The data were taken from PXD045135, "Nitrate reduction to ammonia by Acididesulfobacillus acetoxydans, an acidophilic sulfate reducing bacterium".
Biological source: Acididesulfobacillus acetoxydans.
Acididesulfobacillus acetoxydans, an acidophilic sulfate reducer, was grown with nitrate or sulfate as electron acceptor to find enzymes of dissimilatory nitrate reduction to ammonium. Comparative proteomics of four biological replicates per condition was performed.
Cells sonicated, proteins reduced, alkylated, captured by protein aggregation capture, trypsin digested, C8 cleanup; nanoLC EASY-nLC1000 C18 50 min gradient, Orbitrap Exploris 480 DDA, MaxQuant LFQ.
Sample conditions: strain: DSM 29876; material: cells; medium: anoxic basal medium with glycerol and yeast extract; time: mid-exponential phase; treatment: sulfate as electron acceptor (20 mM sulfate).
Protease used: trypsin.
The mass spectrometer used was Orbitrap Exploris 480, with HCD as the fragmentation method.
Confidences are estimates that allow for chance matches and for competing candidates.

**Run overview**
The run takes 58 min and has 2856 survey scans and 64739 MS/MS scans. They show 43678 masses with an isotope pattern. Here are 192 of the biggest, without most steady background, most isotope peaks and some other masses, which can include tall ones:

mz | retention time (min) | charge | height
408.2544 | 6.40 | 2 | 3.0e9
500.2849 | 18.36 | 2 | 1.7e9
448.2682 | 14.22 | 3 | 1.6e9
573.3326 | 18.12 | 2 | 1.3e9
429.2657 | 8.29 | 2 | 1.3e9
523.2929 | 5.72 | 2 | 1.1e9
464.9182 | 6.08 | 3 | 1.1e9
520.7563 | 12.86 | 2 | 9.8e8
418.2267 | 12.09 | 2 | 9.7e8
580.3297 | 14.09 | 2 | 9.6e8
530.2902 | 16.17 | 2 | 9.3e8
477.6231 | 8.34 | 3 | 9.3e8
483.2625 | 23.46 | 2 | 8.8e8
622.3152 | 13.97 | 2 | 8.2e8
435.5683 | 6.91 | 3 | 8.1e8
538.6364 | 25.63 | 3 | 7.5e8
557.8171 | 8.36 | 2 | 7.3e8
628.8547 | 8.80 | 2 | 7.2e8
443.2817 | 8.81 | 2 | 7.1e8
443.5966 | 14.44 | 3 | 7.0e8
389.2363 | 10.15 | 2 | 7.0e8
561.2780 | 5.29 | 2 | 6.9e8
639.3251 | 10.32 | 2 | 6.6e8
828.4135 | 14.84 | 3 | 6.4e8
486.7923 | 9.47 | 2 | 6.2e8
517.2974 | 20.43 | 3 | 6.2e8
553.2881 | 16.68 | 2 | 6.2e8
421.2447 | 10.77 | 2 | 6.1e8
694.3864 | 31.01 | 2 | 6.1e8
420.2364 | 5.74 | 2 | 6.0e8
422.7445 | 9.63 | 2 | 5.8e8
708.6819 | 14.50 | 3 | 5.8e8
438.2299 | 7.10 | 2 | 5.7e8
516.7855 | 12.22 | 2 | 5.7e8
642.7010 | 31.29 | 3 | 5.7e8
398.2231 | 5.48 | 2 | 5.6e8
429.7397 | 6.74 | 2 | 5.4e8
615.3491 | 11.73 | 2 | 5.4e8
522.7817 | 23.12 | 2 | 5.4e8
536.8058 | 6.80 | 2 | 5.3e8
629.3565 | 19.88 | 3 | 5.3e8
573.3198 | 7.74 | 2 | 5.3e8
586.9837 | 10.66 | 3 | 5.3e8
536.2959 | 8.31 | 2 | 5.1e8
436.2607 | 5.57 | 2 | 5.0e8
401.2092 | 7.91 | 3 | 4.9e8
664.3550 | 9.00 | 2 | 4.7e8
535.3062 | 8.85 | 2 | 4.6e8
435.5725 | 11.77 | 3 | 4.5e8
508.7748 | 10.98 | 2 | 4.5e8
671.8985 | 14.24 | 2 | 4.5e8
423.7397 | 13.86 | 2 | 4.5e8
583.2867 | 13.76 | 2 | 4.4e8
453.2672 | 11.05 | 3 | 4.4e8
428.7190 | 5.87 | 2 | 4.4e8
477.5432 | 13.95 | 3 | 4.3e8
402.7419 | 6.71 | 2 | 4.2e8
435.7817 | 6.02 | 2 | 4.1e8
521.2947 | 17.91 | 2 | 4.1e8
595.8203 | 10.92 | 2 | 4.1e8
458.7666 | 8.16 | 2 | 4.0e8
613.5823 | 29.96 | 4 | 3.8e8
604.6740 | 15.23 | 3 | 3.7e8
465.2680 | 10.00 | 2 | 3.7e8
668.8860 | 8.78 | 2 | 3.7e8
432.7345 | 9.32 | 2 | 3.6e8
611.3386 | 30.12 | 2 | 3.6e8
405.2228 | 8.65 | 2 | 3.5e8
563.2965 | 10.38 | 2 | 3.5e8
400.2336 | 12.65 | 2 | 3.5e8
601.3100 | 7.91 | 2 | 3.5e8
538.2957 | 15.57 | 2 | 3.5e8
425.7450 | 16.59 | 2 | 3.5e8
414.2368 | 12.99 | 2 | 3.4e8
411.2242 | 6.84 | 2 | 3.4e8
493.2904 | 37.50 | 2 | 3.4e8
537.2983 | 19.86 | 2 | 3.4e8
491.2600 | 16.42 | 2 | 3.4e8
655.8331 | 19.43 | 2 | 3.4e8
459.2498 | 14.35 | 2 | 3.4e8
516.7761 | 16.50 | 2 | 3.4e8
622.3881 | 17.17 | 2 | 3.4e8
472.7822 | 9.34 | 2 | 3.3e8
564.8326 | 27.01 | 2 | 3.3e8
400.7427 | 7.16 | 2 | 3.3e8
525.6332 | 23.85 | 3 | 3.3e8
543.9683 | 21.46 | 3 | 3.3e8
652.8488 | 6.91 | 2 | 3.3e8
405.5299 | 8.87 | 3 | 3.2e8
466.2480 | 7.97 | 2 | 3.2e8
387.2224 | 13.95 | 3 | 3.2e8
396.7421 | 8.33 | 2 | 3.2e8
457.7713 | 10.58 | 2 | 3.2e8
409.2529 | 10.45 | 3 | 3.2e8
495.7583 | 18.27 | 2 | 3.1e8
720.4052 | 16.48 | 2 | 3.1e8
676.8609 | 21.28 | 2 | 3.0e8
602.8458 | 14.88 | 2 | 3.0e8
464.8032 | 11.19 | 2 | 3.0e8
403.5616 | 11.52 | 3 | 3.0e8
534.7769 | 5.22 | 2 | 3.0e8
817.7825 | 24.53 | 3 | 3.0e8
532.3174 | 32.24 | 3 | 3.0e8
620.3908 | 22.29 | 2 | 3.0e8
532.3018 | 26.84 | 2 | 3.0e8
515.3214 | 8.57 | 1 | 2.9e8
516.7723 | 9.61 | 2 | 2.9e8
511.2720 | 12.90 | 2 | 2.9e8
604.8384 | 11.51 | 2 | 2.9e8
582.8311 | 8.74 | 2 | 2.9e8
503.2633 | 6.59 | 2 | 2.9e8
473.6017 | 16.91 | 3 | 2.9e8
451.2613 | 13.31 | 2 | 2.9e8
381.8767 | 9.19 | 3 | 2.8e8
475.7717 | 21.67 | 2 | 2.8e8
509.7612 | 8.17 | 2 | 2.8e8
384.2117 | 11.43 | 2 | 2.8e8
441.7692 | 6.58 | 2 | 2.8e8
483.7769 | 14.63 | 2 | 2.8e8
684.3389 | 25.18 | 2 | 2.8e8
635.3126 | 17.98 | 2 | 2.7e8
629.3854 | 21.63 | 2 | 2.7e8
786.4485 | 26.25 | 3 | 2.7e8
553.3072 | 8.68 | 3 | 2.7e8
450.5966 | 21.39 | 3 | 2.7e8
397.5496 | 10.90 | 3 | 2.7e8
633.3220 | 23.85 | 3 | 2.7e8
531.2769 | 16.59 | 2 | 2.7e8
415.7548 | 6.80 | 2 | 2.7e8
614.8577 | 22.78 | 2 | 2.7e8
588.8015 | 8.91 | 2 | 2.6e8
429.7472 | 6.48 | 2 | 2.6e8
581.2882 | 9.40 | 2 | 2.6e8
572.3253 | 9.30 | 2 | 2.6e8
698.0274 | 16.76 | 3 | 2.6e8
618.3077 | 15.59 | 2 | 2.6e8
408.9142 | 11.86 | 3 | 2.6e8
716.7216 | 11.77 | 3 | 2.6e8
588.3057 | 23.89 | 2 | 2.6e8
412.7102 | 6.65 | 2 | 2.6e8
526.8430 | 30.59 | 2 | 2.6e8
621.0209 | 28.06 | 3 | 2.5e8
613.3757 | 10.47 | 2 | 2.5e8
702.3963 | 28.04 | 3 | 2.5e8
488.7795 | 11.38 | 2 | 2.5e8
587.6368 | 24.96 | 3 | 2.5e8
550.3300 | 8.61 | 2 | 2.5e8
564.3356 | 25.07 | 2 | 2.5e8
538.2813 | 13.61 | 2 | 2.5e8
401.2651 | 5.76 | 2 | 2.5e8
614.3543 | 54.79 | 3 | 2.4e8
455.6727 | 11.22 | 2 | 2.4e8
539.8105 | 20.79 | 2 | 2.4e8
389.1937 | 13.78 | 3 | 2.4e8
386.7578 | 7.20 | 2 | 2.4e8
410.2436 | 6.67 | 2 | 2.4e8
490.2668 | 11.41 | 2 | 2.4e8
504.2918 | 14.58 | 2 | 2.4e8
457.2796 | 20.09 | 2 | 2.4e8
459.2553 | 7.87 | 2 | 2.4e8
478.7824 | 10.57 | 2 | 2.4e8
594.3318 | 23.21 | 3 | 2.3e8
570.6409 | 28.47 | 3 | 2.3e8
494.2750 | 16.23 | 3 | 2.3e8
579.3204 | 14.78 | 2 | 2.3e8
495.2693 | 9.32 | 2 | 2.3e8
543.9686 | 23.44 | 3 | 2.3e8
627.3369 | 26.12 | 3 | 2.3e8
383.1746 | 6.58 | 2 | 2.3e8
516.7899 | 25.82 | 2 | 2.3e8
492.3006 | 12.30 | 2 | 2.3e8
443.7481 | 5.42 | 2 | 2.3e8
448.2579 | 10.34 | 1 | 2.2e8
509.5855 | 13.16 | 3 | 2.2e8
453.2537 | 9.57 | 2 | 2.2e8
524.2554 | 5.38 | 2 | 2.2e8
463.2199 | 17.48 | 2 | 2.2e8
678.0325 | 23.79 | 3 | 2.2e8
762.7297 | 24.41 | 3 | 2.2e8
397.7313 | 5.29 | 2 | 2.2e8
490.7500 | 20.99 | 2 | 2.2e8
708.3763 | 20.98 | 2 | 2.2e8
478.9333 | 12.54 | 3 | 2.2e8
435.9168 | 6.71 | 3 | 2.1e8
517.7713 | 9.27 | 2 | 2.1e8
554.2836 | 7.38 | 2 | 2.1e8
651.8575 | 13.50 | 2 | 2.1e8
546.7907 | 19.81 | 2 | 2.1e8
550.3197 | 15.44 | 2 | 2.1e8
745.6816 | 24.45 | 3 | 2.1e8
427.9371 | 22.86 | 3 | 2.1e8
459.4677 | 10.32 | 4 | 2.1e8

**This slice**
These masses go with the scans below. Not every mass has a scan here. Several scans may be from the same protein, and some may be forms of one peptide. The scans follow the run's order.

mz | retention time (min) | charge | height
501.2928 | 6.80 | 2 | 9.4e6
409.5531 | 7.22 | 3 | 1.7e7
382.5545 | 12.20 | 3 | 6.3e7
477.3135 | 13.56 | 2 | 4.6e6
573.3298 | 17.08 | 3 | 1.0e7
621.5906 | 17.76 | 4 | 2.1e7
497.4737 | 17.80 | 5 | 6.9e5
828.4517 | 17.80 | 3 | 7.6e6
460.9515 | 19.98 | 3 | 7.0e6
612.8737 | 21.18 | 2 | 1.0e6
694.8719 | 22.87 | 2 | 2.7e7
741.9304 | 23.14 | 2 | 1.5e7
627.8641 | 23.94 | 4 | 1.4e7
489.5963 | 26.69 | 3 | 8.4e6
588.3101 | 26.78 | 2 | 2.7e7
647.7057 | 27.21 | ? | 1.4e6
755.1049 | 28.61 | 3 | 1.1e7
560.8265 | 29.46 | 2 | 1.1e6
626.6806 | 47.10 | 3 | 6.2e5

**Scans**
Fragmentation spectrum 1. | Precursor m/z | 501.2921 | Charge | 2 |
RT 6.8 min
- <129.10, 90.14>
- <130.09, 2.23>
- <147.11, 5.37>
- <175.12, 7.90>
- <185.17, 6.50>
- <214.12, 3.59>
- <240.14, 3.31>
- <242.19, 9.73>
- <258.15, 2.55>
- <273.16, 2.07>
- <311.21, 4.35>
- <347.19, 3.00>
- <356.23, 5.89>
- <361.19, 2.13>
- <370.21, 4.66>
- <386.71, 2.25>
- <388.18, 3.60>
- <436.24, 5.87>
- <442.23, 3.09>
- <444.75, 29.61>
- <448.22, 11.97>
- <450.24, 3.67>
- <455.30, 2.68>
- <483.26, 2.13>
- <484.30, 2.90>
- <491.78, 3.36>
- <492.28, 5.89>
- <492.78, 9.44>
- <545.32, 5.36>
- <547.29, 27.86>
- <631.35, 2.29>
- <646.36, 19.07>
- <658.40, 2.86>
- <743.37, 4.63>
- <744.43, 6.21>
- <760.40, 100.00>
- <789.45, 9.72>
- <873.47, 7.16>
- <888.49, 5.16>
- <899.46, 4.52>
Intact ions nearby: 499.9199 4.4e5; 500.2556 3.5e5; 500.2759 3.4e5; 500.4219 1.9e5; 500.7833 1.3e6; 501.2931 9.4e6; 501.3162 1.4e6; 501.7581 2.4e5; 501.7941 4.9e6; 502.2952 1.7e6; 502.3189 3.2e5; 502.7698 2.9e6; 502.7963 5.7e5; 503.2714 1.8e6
Ions assigned: 175.12 -> y1 +R, 361.19 -> y3 +GE, 448.22 -> y4 +S, 547.29 -> y5 +V, 646.36 -> y6 +V, 760.40 -> y7 +N, 888.49 -> y8 +K, 444.75 -> y8(2+), 242.19 -> b2 +IK, 356.23 -> b3 +N, 455.30 -> b4 +V, 743.37 -> y7-NH3, 436.24 -> y8-NH3(2+), 492.78 -> prec-NH3(2+), 214.12 -> internal NV
Best hit: IKNVVSGER, probability 99%

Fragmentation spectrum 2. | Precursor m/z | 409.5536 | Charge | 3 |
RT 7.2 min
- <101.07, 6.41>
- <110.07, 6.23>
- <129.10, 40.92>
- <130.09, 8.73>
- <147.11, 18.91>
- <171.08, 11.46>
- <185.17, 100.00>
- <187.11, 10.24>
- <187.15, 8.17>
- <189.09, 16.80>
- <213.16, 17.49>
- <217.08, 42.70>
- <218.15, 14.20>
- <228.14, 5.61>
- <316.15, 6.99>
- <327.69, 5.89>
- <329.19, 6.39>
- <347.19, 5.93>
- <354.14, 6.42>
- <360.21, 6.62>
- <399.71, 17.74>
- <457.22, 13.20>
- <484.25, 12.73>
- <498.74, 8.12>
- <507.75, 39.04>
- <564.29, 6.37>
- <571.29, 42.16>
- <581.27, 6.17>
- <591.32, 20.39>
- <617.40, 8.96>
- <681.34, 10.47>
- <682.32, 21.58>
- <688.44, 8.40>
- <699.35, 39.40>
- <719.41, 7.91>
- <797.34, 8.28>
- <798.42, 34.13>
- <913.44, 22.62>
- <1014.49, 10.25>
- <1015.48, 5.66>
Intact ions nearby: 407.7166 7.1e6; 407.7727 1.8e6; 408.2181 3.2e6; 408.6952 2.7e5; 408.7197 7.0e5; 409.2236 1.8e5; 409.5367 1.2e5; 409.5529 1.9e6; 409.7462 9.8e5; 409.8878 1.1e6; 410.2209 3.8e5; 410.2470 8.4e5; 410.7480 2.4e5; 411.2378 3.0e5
Ions assigned: 147.11 -> y1 +K, 218.15 -> y2 +A, 347.19 -> y3 +E, 484.25 -> y4 +H, 571.29 -> y5 +S, 699.35 -> y6 +Q, 798.42 -> y7 +V, 399.71 -> y7(2+), 913.44 -> y8 +D, 457.22 -> y8(2+), 1014.49 -> y9 +T, 507.75 -> y9(2+), 564.29 -> y10(2+) +I, 213.16 -> b2 +VI, 129.10 -> y1-H2O, 130.09 -> y1-NH3, 329.19 -> y3-H2O, 681.34 -> y6-H2O, 682.32 -> y6-NH3, 498.74 -> y9-H2O(2+), 185.17 -> a2, 189.09 -> internal TD-CO, 217.08 -> internal TD, 228.14 -> internal VQ, 316.15 -> internal TDV, 354.14 -> internal SHE, 101.07 -> Imm-Q, 110.07 -> Imm-H
Best hit: VITDVQSHEAK, probability 99%

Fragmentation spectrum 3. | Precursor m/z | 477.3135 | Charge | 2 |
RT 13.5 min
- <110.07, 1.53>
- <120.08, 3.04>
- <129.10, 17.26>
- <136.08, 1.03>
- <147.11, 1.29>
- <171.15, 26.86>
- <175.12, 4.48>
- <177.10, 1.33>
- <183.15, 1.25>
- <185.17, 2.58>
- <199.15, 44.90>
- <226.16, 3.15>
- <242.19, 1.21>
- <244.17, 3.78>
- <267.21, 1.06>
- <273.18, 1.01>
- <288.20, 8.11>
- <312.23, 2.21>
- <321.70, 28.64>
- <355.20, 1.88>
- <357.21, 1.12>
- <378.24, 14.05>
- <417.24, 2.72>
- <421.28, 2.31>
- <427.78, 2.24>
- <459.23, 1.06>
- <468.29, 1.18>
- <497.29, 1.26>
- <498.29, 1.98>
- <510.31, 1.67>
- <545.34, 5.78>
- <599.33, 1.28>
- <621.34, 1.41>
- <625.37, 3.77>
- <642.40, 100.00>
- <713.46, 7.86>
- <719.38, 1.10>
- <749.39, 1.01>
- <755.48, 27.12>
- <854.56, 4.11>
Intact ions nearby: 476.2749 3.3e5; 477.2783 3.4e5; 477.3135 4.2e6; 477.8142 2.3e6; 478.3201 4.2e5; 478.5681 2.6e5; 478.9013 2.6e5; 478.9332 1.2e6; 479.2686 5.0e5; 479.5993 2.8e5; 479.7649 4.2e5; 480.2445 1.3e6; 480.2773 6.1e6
Ions assigned: 175.12 -> y1 +R, 288.20 -> y2 +I, 417.24 -> y3 +E, 545.34 -> y4 +K, 273.18 -> y4(2+), 642.40 -> y5 +P, 321.70 -> y5(2+), 755.48 -> y6 +I, 378.24 -> y6(2+), 854.56 -> y7 +V, 427.78 -> y7(2+), 199.15 -> b2 +VV, 312.23 -> b3 +I, 625.37 -> y5-NH3, 171.15 -> a2, 226.16 -> internal PK, 355.20 -> internal PKE
Best hit: VVIPKEIR, probability 99%

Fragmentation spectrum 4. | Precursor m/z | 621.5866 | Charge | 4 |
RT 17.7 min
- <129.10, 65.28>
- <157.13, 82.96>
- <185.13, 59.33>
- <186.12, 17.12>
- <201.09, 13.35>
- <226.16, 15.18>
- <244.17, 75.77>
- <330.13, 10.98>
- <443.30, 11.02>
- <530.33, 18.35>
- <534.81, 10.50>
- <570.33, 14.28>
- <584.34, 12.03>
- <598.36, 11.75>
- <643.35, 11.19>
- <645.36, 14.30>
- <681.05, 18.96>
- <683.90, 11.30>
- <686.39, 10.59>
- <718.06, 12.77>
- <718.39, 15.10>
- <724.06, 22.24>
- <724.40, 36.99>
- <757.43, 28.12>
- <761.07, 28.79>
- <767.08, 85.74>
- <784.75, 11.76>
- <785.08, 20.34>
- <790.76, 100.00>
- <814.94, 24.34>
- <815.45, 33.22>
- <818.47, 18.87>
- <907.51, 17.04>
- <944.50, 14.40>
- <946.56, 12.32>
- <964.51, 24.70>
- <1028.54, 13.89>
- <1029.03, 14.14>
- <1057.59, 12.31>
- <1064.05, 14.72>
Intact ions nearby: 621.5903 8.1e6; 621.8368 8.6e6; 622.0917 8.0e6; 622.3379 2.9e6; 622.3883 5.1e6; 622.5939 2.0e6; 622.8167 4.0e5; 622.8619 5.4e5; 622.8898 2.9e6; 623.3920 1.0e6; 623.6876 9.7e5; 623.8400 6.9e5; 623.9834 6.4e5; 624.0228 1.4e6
Ions assigned: 244.17 -> y2 +PK, 443.30 -> y4 +AK, 686.39 -> y6 +NE, 683.90 -> y13(2+), 757.43 -> y14(2+) +F, 814.94 -> y15(2+) +D, 907.51 -> y17(2+) +GK, 643.35 -> y18(3+) +N, 681.05 -> y19(3+) +L, 724.06 -> y20(3+) +E, 767.08 -> y21(3+) +E, 790.76 -> y22(3+) +A, 185.13 -> b2 +LA, 129.10 -> y1-H2O, 226.16 -> y2-H2O, 157.13 -> a2, 201.09 -> internal AE, 330.13 -> internal AEE, 724.40 -> y20(3+)+i
Best hit: LAEELNGKDFGGRPLTVNEAKPK, probability 90%
Probably mixed in: GKIEAVGGKVEVG, 2+, precursor 621.86. Ions: 186.12 -> b2, 598.36 -> b6, 645.36 -> y7, 944.50 -> y10, 1057.59 -> y11

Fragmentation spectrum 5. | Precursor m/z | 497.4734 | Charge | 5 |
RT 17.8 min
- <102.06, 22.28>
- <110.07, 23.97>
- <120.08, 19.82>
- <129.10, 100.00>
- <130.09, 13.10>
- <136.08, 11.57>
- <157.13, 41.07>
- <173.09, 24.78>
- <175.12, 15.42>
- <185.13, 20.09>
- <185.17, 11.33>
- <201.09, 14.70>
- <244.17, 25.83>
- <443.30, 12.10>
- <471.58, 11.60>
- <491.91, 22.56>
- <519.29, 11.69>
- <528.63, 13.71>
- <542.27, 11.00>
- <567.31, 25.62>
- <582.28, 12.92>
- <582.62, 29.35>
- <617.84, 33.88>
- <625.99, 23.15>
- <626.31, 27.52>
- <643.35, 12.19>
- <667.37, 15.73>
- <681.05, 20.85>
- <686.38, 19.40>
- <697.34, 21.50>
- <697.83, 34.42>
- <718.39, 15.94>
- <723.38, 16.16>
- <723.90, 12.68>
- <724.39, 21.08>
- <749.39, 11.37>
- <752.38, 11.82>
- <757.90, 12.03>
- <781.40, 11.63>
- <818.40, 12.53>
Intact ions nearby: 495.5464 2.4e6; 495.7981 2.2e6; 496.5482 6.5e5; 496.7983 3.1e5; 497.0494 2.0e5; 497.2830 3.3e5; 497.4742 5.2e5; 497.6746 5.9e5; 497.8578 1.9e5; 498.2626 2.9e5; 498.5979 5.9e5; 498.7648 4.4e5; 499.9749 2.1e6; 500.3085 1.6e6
The same neutral mass as scan 4, in a different charge state and at about the same time. The peaks in common include that scan's b2, y2, y4, y6, y18(3+) and y19(3+).
Ions assigned: 244.17 -> y2 +PK, 443.30 -> y4 +AK, 686.38 -> y6 +NE, 643.35 -> y18(3+), 681.05 -> y19(3+) +L, 185.13 -> b2 +LA, 129.10 -> y1-H2O, 130.09 -> y1-NH3, 157.13 -> a2, 102.06 -> Imm-E, 120.08 -> Imm-F
Best hit: LAEELNGKDFGGRPLTVNEAKPK, probability 90%

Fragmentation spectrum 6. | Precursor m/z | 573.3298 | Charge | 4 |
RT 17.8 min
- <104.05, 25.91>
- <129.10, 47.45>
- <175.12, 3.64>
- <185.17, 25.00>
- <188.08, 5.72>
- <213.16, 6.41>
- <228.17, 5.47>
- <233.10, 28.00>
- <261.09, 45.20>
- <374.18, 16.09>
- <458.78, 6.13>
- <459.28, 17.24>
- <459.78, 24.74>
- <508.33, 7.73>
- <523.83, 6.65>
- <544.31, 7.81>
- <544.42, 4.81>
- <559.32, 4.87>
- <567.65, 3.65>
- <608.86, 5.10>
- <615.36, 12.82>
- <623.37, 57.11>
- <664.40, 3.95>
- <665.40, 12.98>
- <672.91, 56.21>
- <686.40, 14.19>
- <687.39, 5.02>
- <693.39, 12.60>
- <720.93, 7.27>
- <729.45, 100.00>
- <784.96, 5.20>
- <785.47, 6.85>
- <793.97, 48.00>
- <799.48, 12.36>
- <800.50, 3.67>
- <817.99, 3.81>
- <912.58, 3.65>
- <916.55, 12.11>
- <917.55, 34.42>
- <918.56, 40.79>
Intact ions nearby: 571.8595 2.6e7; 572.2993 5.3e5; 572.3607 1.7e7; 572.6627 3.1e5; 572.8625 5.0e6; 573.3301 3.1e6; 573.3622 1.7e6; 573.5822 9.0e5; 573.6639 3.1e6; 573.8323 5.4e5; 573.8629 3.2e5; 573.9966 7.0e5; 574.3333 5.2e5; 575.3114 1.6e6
Ions assigned: 175.12 -> y1 +R, 615.36 -> y6, 686.40 -> y7 +A, 799.48 -> y8 +I, 912.58 -> y9 +I, 817.99 -> y16(2+), 693.39 -> y20(3+), 213.16 -> b2 +VI, 559.32 -> b16(3+), 793.97 -> b15-H2O(2+), 185.17 -> a2
Best hit: VITDVQSHEAKAVIIAAGSKPR, probability 90%

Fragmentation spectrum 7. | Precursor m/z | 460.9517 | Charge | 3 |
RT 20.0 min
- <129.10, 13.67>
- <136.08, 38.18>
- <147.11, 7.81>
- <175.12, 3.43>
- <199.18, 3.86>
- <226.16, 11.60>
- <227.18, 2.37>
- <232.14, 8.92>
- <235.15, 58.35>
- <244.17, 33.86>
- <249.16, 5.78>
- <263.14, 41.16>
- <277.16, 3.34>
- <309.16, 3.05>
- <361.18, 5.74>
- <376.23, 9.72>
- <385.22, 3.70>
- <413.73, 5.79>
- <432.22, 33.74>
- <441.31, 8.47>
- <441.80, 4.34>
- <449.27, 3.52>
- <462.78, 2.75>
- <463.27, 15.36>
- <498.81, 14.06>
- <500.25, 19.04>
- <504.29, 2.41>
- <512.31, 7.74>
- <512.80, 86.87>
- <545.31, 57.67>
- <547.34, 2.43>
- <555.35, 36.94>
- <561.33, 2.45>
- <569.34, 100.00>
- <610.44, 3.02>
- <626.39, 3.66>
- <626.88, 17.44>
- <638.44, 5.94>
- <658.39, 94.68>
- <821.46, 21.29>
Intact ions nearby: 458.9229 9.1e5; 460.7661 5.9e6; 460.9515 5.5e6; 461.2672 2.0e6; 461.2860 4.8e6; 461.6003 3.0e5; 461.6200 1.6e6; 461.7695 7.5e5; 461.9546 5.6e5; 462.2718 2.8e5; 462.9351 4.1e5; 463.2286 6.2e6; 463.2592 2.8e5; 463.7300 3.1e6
Ions assigned: 147.11 -> y1 +K, 244.17 -> y2 +P, 441.31 -> y8(2+), 385.22 -> b3 +RID, 500.25 -> b4 +D, 413.73 -> b7(2+) +LGR, 463.27 -> b8(2+) +V, 512.80 -> b9(2+) +V, 569.34 -> b10(2+) +I, 129.10 -> y1-H2O, 226.16 -> y2-H2O, 504.29 -> b9-NH3(2+)
Best hit: RIDDLGRVVIPK, probability 99%
Probably mixed in: VYLLAEGR, 2+, precursor 460.77. Ions: 175.12 -> y1, 232.14 -> y2, 263.14 -> b2, 361.18 -> y3, 376.23 -> b3, 432.22 -> y4, 545.31 -> y5, 658.39 -> y6, 821.46 -> y7

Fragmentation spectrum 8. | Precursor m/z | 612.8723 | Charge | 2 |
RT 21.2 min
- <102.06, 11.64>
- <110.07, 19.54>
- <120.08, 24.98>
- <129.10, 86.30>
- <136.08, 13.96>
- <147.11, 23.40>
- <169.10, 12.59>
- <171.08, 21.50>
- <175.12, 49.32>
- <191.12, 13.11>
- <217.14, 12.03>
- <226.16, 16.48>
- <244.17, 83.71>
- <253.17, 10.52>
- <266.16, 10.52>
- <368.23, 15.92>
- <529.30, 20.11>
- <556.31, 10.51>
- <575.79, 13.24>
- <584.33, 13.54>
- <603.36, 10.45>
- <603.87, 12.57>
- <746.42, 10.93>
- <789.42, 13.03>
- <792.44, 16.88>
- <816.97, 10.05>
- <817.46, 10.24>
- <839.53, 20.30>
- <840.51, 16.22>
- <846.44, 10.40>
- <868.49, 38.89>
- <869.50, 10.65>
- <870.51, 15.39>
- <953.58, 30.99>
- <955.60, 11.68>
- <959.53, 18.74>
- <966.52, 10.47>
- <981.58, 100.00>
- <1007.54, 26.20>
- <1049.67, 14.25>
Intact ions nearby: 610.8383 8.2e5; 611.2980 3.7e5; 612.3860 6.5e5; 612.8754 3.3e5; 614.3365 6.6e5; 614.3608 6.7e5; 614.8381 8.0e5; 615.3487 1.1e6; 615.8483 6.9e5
Ions assigned: 147.11 -> y1 +K, 244.17 -> y2 +P, 868.49 -> b8, 981.58 -> b9 +I, 129.10 -> y1-H2O, 953.58 -> a9, 603.87 -> prec-H2O(2+)
Best hit: IDDLGRVVIPK, probability 90%

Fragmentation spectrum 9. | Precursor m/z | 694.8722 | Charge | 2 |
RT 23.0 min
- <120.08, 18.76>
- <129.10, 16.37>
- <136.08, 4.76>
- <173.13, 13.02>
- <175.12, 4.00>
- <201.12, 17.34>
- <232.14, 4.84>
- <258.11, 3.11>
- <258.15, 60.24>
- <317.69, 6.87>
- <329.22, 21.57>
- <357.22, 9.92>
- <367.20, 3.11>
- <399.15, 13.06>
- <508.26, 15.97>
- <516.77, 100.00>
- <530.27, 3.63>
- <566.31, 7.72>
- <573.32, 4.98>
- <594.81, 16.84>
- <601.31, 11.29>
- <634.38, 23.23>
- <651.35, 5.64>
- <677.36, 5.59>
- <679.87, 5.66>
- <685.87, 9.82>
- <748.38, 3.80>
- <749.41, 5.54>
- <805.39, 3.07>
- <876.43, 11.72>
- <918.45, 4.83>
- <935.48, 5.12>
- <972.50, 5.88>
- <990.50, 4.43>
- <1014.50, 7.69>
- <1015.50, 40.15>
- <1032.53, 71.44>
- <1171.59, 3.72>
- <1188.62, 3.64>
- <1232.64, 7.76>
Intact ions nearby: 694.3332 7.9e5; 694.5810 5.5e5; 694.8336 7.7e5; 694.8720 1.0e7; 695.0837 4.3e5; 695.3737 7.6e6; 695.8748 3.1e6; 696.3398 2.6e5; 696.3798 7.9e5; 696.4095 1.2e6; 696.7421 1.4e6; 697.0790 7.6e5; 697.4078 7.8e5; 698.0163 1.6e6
Ions assigned: 175.12 -> y1 +R, 232.14 -> y2 +G, 634.38 -> y5 +VFR, 749.41 -> y6 +D, 935.48 -> y8 +GE, 1032.53 -> y9 +P, 516.77 -> y9(2+), 566.31 -> y10(2+) +V, 1188.62 -> y11 +G, 594.81 -> y11(2+), 651.35 -> y12(2+) +L, 201.12 -> b2 +SL, 258.15 -> b3 +G, 357.22 -> b4 +V, 918.45 -> y8-NH3, 1015.50 -> y9-NH3, 508.26 -> y9-NH3(2+), 1171.59 -> y11-NH3, 173.13 -> a2, 329.22 -> a4, 685.87 -> prec-H2O(2+), 399.15 -> internal PGED, 120.08 -> Imm-F
Best hit: SLGVPGEDVFRGR, probability 99%

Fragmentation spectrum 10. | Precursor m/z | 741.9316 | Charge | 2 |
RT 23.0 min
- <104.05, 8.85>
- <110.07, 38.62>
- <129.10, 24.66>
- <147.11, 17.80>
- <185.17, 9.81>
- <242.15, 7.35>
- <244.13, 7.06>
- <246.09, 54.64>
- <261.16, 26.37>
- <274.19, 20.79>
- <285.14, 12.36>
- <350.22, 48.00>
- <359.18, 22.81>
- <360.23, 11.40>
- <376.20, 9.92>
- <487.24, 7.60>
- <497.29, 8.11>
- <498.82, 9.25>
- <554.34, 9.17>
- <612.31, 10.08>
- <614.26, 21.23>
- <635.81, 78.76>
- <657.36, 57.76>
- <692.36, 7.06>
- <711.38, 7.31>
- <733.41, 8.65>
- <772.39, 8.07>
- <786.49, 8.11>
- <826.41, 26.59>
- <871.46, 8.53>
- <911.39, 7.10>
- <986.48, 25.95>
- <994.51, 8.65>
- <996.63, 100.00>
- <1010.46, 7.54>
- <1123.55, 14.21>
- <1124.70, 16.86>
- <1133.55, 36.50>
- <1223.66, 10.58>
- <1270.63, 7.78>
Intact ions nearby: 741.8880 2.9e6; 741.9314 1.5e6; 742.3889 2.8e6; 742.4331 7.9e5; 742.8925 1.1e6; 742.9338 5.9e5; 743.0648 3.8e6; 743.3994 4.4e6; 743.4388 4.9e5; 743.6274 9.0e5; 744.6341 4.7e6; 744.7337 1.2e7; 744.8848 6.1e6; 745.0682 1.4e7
Ions assigned: 147.11 -> y1 +K, 786.49 -> y7, 996.63 -> y9 +PL, 498.82 -> y9(2+), 246.09 -> b2 +MN, 359.18 -> b3 +I, 487.24 -> b4 +Q, 1223.66 -> b11, 129.10 -> y1-H2O, 554.34 -> y10-NH3(2+), 104.05 -> Imm-M
Best hit: MNIQPLGDRVVIK, probability 99%
Probably mixed in: VIHFDVDPAEVNK, 2+, precursor 741.89. Ions: 261.16 -> y2, 350.22 -> b3, 360.23 -> y3, 497.29 -> b4, 612.31 -> b5, 657.36 -> y6, 711.38 -> b6, 772.39 -> y7, 826.41 -> b7, 871.46 -> y8, 986.48 -> y9, 1123.55 -> b10, 1133.55 -> y10

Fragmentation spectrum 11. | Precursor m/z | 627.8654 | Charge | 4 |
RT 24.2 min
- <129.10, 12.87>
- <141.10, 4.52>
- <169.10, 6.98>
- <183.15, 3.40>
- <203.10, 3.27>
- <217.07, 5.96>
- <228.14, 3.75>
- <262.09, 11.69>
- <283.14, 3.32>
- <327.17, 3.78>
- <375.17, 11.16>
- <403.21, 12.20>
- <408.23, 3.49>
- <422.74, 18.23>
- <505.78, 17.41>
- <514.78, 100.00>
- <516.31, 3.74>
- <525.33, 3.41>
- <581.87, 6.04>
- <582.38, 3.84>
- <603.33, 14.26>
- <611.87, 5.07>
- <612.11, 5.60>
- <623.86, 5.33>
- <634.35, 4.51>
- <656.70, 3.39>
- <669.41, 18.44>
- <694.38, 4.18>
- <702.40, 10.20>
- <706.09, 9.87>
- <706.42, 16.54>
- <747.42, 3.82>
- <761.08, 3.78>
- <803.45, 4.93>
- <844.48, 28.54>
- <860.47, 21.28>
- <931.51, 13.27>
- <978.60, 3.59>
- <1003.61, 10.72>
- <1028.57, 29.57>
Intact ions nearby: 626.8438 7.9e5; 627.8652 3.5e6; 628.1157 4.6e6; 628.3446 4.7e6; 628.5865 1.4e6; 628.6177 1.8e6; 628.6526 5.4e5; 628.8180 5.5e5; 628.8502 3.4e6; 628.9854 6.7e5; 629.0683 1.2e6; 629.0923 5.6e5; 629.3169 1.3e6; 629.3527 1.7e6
Ions assigned: 634.35 -> y5, 844.48 -> y7 +PL, 422.74 -> y7(2+), 1003.61 -> y18(2+), 669.41 -> y18(3+), 262.09 -> b2 +M[Oxidation]N, 375.17 -> b3 +I, 129.10 -> y1-H2O, 611.87 -> prec-CH4SO(4+), 612.11 -> prec-CH4SO(4+)+i
Best hit: M[Oxidation]NIQPLGDRVVIKALPLEEKTK, probability 90%
Probably mixed in: GGIPAGTVSIPMR, 2+, precursor 628.34. Ions: 228.14 -> b3, 403.21 -> y3, 603.33 -> y5, 702.40 -> y6, 803.45 -> y7, 860.47 -> y8, 931.51 -> y9, 1028.57 -> y10

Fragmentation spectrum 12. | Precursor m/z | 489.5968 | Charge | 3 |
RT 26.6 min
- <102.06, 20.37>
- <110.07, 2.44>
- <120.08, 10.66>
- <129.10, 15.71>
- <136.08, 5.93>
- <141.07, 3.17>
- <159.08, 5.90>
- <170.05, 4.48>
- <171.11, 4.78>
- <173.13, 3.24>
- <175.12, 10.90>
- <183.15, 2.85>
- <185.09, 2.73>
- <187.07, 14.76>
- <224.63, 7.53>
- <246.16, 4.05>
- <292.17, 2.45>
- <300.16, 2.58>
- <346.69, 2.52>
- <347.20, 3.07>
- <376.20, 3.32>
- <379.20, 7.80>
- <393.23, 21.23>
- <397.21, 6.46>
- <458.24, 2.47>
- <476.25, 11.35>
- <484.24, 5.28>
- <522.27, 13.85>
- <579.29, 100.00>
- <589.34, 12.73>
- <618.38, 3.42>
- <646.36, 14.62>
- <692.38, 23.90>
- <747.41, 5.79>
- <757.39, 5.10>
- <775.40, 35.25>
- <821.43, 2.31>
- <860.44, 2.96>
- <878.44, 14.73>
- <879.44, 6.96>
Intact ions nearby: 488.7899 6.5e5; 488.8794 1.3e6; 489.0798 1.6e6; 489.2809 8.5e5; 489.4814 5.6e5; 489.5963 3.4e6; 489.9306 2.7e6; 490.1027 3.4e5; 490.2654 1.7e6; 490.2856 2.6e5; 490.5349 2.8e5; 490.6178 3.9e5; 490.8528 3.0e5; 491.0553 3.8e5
Ions assigned: 175.12 -> y1 +R, 246.16 -> y2 +A, 393.23 -> y3 +F, 522.27 -> y4 +E, 579.29 -> y5 +G, 692.38 -> y6 +L, 346.69 -> y6(2+), 821.43 -> y7 +E, 878.44 -> y8 +G, 292.17 -> b2 +KY, 379.20 -> b3 +S, 476.25 -> b4 +P, 589.34 -> b5 +I, 646.36 -> b6 +G, 775.40 -> b7 +E, 376.20 -> y3-NH3, 458.24 -> b4-H2O, 757.39 -> b7-H2O, 747.41 -> a7, 159.08 -> internal GE-CO, 171.11 -> internal IG, 185.09 -> internal SP, 187.07 -> internal GE, 300.16 -> internal IGE, 397.21 -> internal PIGE, 102.06 -> Imm-E, 120.08 -> Imm-F, 136.08 -> Imm-Y
Best hit: KYSPIGELGEFAR, probability 99%

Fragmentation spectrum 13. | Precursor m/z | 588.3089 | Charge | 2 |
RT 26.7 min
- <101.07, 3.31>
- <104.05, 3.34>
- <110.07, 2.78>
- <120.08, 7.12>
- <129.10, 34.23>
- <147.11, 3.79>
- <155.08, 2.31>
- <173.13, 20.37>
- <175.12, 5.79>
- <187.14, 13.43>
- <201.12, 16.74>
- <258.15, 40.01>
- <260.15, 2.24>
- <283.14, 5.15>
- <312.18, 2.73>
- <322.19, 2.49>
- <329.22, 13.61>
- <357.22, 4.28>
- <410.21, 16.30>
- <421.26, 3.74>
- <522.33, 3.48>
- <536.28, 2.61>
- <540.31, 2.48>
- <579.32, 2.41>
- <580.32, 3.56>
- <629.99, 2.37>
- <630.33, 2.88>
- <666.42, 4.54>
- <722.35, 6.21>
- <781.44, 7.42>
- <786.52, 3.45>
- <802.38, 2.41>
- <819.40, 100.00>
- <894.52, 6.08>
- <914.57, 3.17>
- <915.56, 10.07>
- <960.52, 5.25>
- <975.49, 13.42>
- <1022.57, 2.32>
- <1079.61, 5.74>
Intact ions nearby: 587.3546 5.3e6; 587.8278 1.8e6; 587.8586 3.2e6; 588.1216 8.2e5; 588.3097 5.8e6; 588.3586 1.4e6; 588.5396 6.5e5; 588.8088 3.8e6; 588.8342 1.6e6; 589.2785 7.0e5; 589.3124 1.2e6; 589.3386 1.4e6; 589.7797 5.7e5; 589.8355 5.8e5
Relative to scan 9, this peptide measures about 213.13 Da lighter. The peaks in common include that scan's b2, b3, b4 and y1. Shifted by that mass, divided by the ion's charge: scan 9's y5 to 421.26 (y3 here), y6 to 536.28 (y4 here), y8 to 722.35 (y6 here), y9 to 819.40 (y7 here), y9(2+) to 410.21 (y7(2+) here).
Ions assigned: 175.12 -> y1 +R, 322.19 -> y2 +F, 421.26 -> y3 +V, 536.28 -> y4 +D, 722.35 -> y6 +GE, 819.40 -> y7 +P, 410.21 -> y7(2+), 975.49 -> y9 +GV, 201.12 -> b2 +SL, 258.15 -> b3 +G, 357.22 -> b4 +V, 802.38 -> y7-NH3, 173.13 -> a2, 329.22 -> a4, 155.08 -> internal PG, 120.08 -> Imm-F
Best hit: SLGVPGEDVFR, probability 99%

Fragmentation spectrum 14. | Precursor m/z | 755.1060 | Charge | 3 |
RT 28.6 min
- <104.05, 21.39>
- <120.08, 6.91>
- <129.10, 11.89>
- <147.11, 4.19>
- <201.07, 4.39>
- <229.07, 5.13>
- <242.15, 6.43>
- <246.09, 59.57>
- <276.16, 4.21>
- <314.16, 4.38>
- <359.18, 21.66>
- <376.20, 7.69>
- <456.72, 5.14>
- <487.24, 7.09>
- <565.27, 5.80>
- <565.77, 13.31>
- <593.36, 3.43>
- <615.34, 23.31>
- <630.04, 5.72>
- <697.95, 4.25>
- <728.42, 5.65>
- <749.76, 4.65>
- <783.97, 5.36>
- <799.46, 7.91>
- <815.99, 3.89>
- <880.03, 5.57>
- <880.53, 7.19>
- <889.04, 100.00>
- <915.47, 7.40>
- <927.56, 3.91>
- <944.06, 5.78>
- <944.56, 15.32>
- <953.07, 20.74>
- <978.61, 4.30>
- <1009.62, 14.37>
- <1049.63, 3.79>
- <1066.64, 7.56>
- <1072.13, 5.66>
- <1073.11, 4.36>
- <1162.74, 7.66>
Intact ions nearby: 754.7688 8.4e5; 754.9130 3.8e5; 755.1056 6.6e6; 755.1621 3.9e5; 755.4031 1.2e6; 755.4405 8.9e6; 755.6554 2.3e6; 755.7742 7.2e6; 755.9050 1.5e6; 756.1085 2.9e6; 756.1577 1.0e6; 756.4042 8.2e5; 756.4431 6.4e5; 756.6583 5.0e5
Relative to scan 10, the neutral mass is about 780.45 Da heavier. Shared peaks include that scan's b2, b3, b4 and y1. Shifted by that mass, divided by the ion's charge: that scan's y9(2+) to 889.04 (y16(2+) here).
Ions assigned: 147.11 -> y1 +K, 276.16 -> y2 +E, 615.34 -> y5 +PLE, 728.42 -> y6 +L, 799.46 -> y7 +A, 927.56 -> y8 +K, 697.95 -> y12(2+), 783.97 -> y14(2+) +GD, 889.04 -> y16(2+) +PL, 953.07 -> y17(2+) +Q, 246.09 -> b2 +MN, 359.18 -> b3 +I, 487.24 -> b4 +Q, 129.10 -> y1-H2O, 880.03 -> y16-H2O(2+), 880.53 -> y16-NH3(2+), 944.06 -> y17-H2O(2+), 944.56 -> y17-NH3(2+), 229.07 -> b2-NH3, 815.99 -> b15-H2O(2+), 242.15 -> internal IQ, 104.05 -> Imm-M
Best hit: MNIQPLGDRVVIKALPLEEK, probability 99%

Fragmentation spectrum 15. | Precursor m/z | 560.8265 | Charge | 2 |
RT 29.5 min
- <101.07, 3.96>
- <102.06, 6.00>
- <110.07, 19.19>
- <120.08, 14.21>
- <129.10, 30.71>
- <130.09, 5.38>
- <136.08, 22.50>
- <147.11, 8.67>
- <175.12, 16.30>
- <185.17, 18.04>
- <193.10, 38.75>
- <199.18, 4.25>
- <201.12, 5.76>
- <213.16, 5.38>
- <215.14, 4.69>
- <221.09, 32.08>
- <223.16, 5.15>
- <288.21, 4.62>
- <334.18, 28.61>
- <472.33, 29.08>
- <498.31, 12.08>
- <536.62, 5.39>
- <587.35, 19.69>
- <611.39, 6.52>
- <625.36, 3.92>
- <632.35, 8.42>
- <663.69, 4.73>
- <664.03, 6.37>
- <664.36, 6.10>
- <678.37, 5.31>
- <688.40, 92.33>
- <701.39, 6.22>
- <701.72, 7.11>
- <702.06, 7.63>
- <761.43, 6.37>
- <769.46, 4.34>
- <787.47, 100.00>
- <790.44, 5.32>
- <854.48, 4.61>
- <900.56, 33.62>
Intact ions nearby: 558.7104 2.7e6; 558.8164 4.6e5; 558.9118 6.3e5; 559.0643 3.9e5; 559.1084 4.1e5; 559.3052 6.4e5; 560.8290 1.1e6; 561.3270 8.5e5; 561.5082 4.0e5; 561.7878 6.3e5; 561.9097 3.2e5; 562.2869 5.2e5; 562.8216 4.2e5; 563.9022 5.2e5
Ions assigned: 175.12 -> y1 +R, 288.21 -> y2 +L, 472.33 -> y4 +AL, 587.35 -> y5 +D, 688.40 -> y6 +T, 787.47 -> y7 +V, 900.56 -> y8 +I, 221.09 -> b2 +GY, 334.18 -> b3 +I, 769.46 -> y7-H2O, 193.10 -> a2, 185.17 -> internal IV-CO, 201.12 -> internal VT, 213.16 -> internal IV, 136.08 -> Imm-Y
Best hit: GYIVTDALLR, probability 99%

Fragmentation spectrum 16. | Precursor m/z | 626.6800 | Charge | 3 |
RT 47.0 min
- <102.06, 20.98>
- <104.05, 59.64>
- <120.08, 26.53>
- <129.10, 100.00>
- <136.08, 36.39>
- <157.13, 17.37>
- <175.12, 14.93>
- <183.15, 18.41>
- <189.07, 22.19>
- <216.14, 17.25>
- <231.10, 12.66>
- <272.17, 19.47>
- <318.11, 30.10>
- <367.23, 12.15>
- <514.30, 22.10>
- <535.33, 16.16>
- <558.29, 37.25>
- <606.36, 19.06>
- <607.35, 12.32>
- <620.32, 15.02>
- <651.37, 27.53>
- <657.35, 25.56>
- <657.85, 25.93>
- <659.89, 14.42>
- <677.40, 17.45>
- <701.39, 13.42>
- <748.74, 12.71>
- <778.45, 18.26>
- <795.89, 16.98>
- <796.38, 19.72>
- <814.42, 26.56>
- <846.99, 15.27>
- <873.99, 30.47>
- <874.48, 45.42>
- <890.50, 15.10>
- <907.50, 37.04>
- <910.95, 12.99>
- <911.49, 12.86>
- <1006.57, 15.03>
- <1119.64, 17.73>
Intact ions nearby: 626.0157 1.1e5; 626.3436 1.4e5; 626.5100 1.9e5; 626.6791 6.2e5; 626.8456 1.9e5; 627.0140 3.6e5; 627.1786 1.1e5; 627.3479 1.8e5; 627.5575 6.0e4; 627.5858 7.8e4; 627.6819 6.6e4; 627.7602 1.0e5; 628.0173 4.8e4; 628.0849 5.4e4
Ions assigned: 535.33 -> y5, 606.36 -> y6 +A, 677.40 -> y7 +A, 778.45 -> y8 +T, 907.50 -> y9 +E, 1006.57 -> y10 +V, 1119.64 -> y11 +L, 659.89 -> y13(2+) +AK, 873.99 -> y17(2+), 189.07 -> b2 +MG, 318.11 -> b3 +E, 129.10 -> y1-H2O, 102.06 -> Imm-E, 104.05 -> Imm-M, 120.08 -> Imm-F
Best hit: MGELEAKLVETAAGFLAK, probability 99%

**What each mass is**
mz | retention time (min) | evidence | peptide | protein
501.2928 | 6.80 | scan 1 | IKNVVSGER | Thioredoxin reductase (A0A8S0X5R1)
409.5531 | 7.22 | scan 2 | VITDVQSHEAK | Thioredoxin reductase (A0A8S0X5R1)
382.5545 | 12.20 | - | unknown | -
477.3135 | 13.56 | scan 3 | VVIPKEIR | Stage V sporulation protein T (A0A8S0W1U2)
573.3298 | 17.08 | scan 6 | VITDVQSHEAKAVIIAAGSKPR | Thioredoxin reductase (A0A8S0X5R1)
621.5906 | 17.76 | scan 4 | LAEELNGKDFGGRPLTVNEAKPK | RNA recognition motif. (A.k.a. RRM, RBD, or RNP domain) (A0A8S0XA02)
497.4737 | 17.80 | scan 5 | LAEELNGKDFGGRPLTVNEAKPK | RNA recognition motif. (A.k.a. RRM, RBD, or RNP domain) (A0A8S0XA02)
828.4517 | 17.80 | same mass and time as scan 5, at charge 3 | LAEELNGKDFGGRPLTVNEAKPK | RNA recognition motif. (A.k.a. RRM, RBD, or RNP domain) (A0A8S0XA02)
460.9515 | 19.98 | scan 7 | RIDDLGRVVIPK | Stage V sporulation protein T (A0A8S0W1U2)
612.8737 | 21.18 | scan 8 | IDDLGRVVIPK | Stage V sporulation protein T (A0A8S0W1U2)
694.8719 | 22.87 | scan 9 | SLGVPGEDVFRGR | Thioredoxin reductase (A0A8S0X5R1)
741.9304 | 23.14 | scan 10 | MNIQPLGDRVVIK | groES
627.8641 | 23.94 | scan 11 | M[Oxidation]NIQPLGDRVVIKALPLEEKTK | groES
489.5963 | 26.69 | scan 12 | KYSPIGELGEFAR | Stage V sporulation protein T (A0A8S0W1U2)
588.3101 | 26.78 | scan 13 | SLGVPGEDVFR | Thioredoxin reductase (A0A8S0X5R1)
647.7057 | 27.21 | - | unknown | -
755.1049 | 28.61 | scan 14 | MNIQPLGDRVVIKALPLEEK | groES
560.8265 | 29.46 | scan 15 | GYIVTDALLR | Thioredoxin reductase (A0A8S0X5R1)
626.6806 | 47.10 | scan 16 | MGELEAKLVETAAGFLAK | Stage V sporulation protein T (A0A8S0W1U2)

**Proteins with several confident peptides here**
- Scans 1, 2, 6, 9, 13 and 15: 6 peptides of Thioredoxin reductase (DEACI_2540, A0A8S0X5R1). These scans cover residues 92-126, 214-222 and 253-262 of its 304 residues.
- Scans 3, 7, 8, 12 and 16: 5 peptides of Stage V sporulation protein T (DEACI_0532, A0A8S0W1U2). These scans cover residues 9-23, 48-60 and 166-183 of its 187 residues.
- Scans 10, 11 and 14: 3 peptides of Co-chaperonin GroES (groES, A0A8S0XB40). These scans cover residues 1-22 of its 94 residues.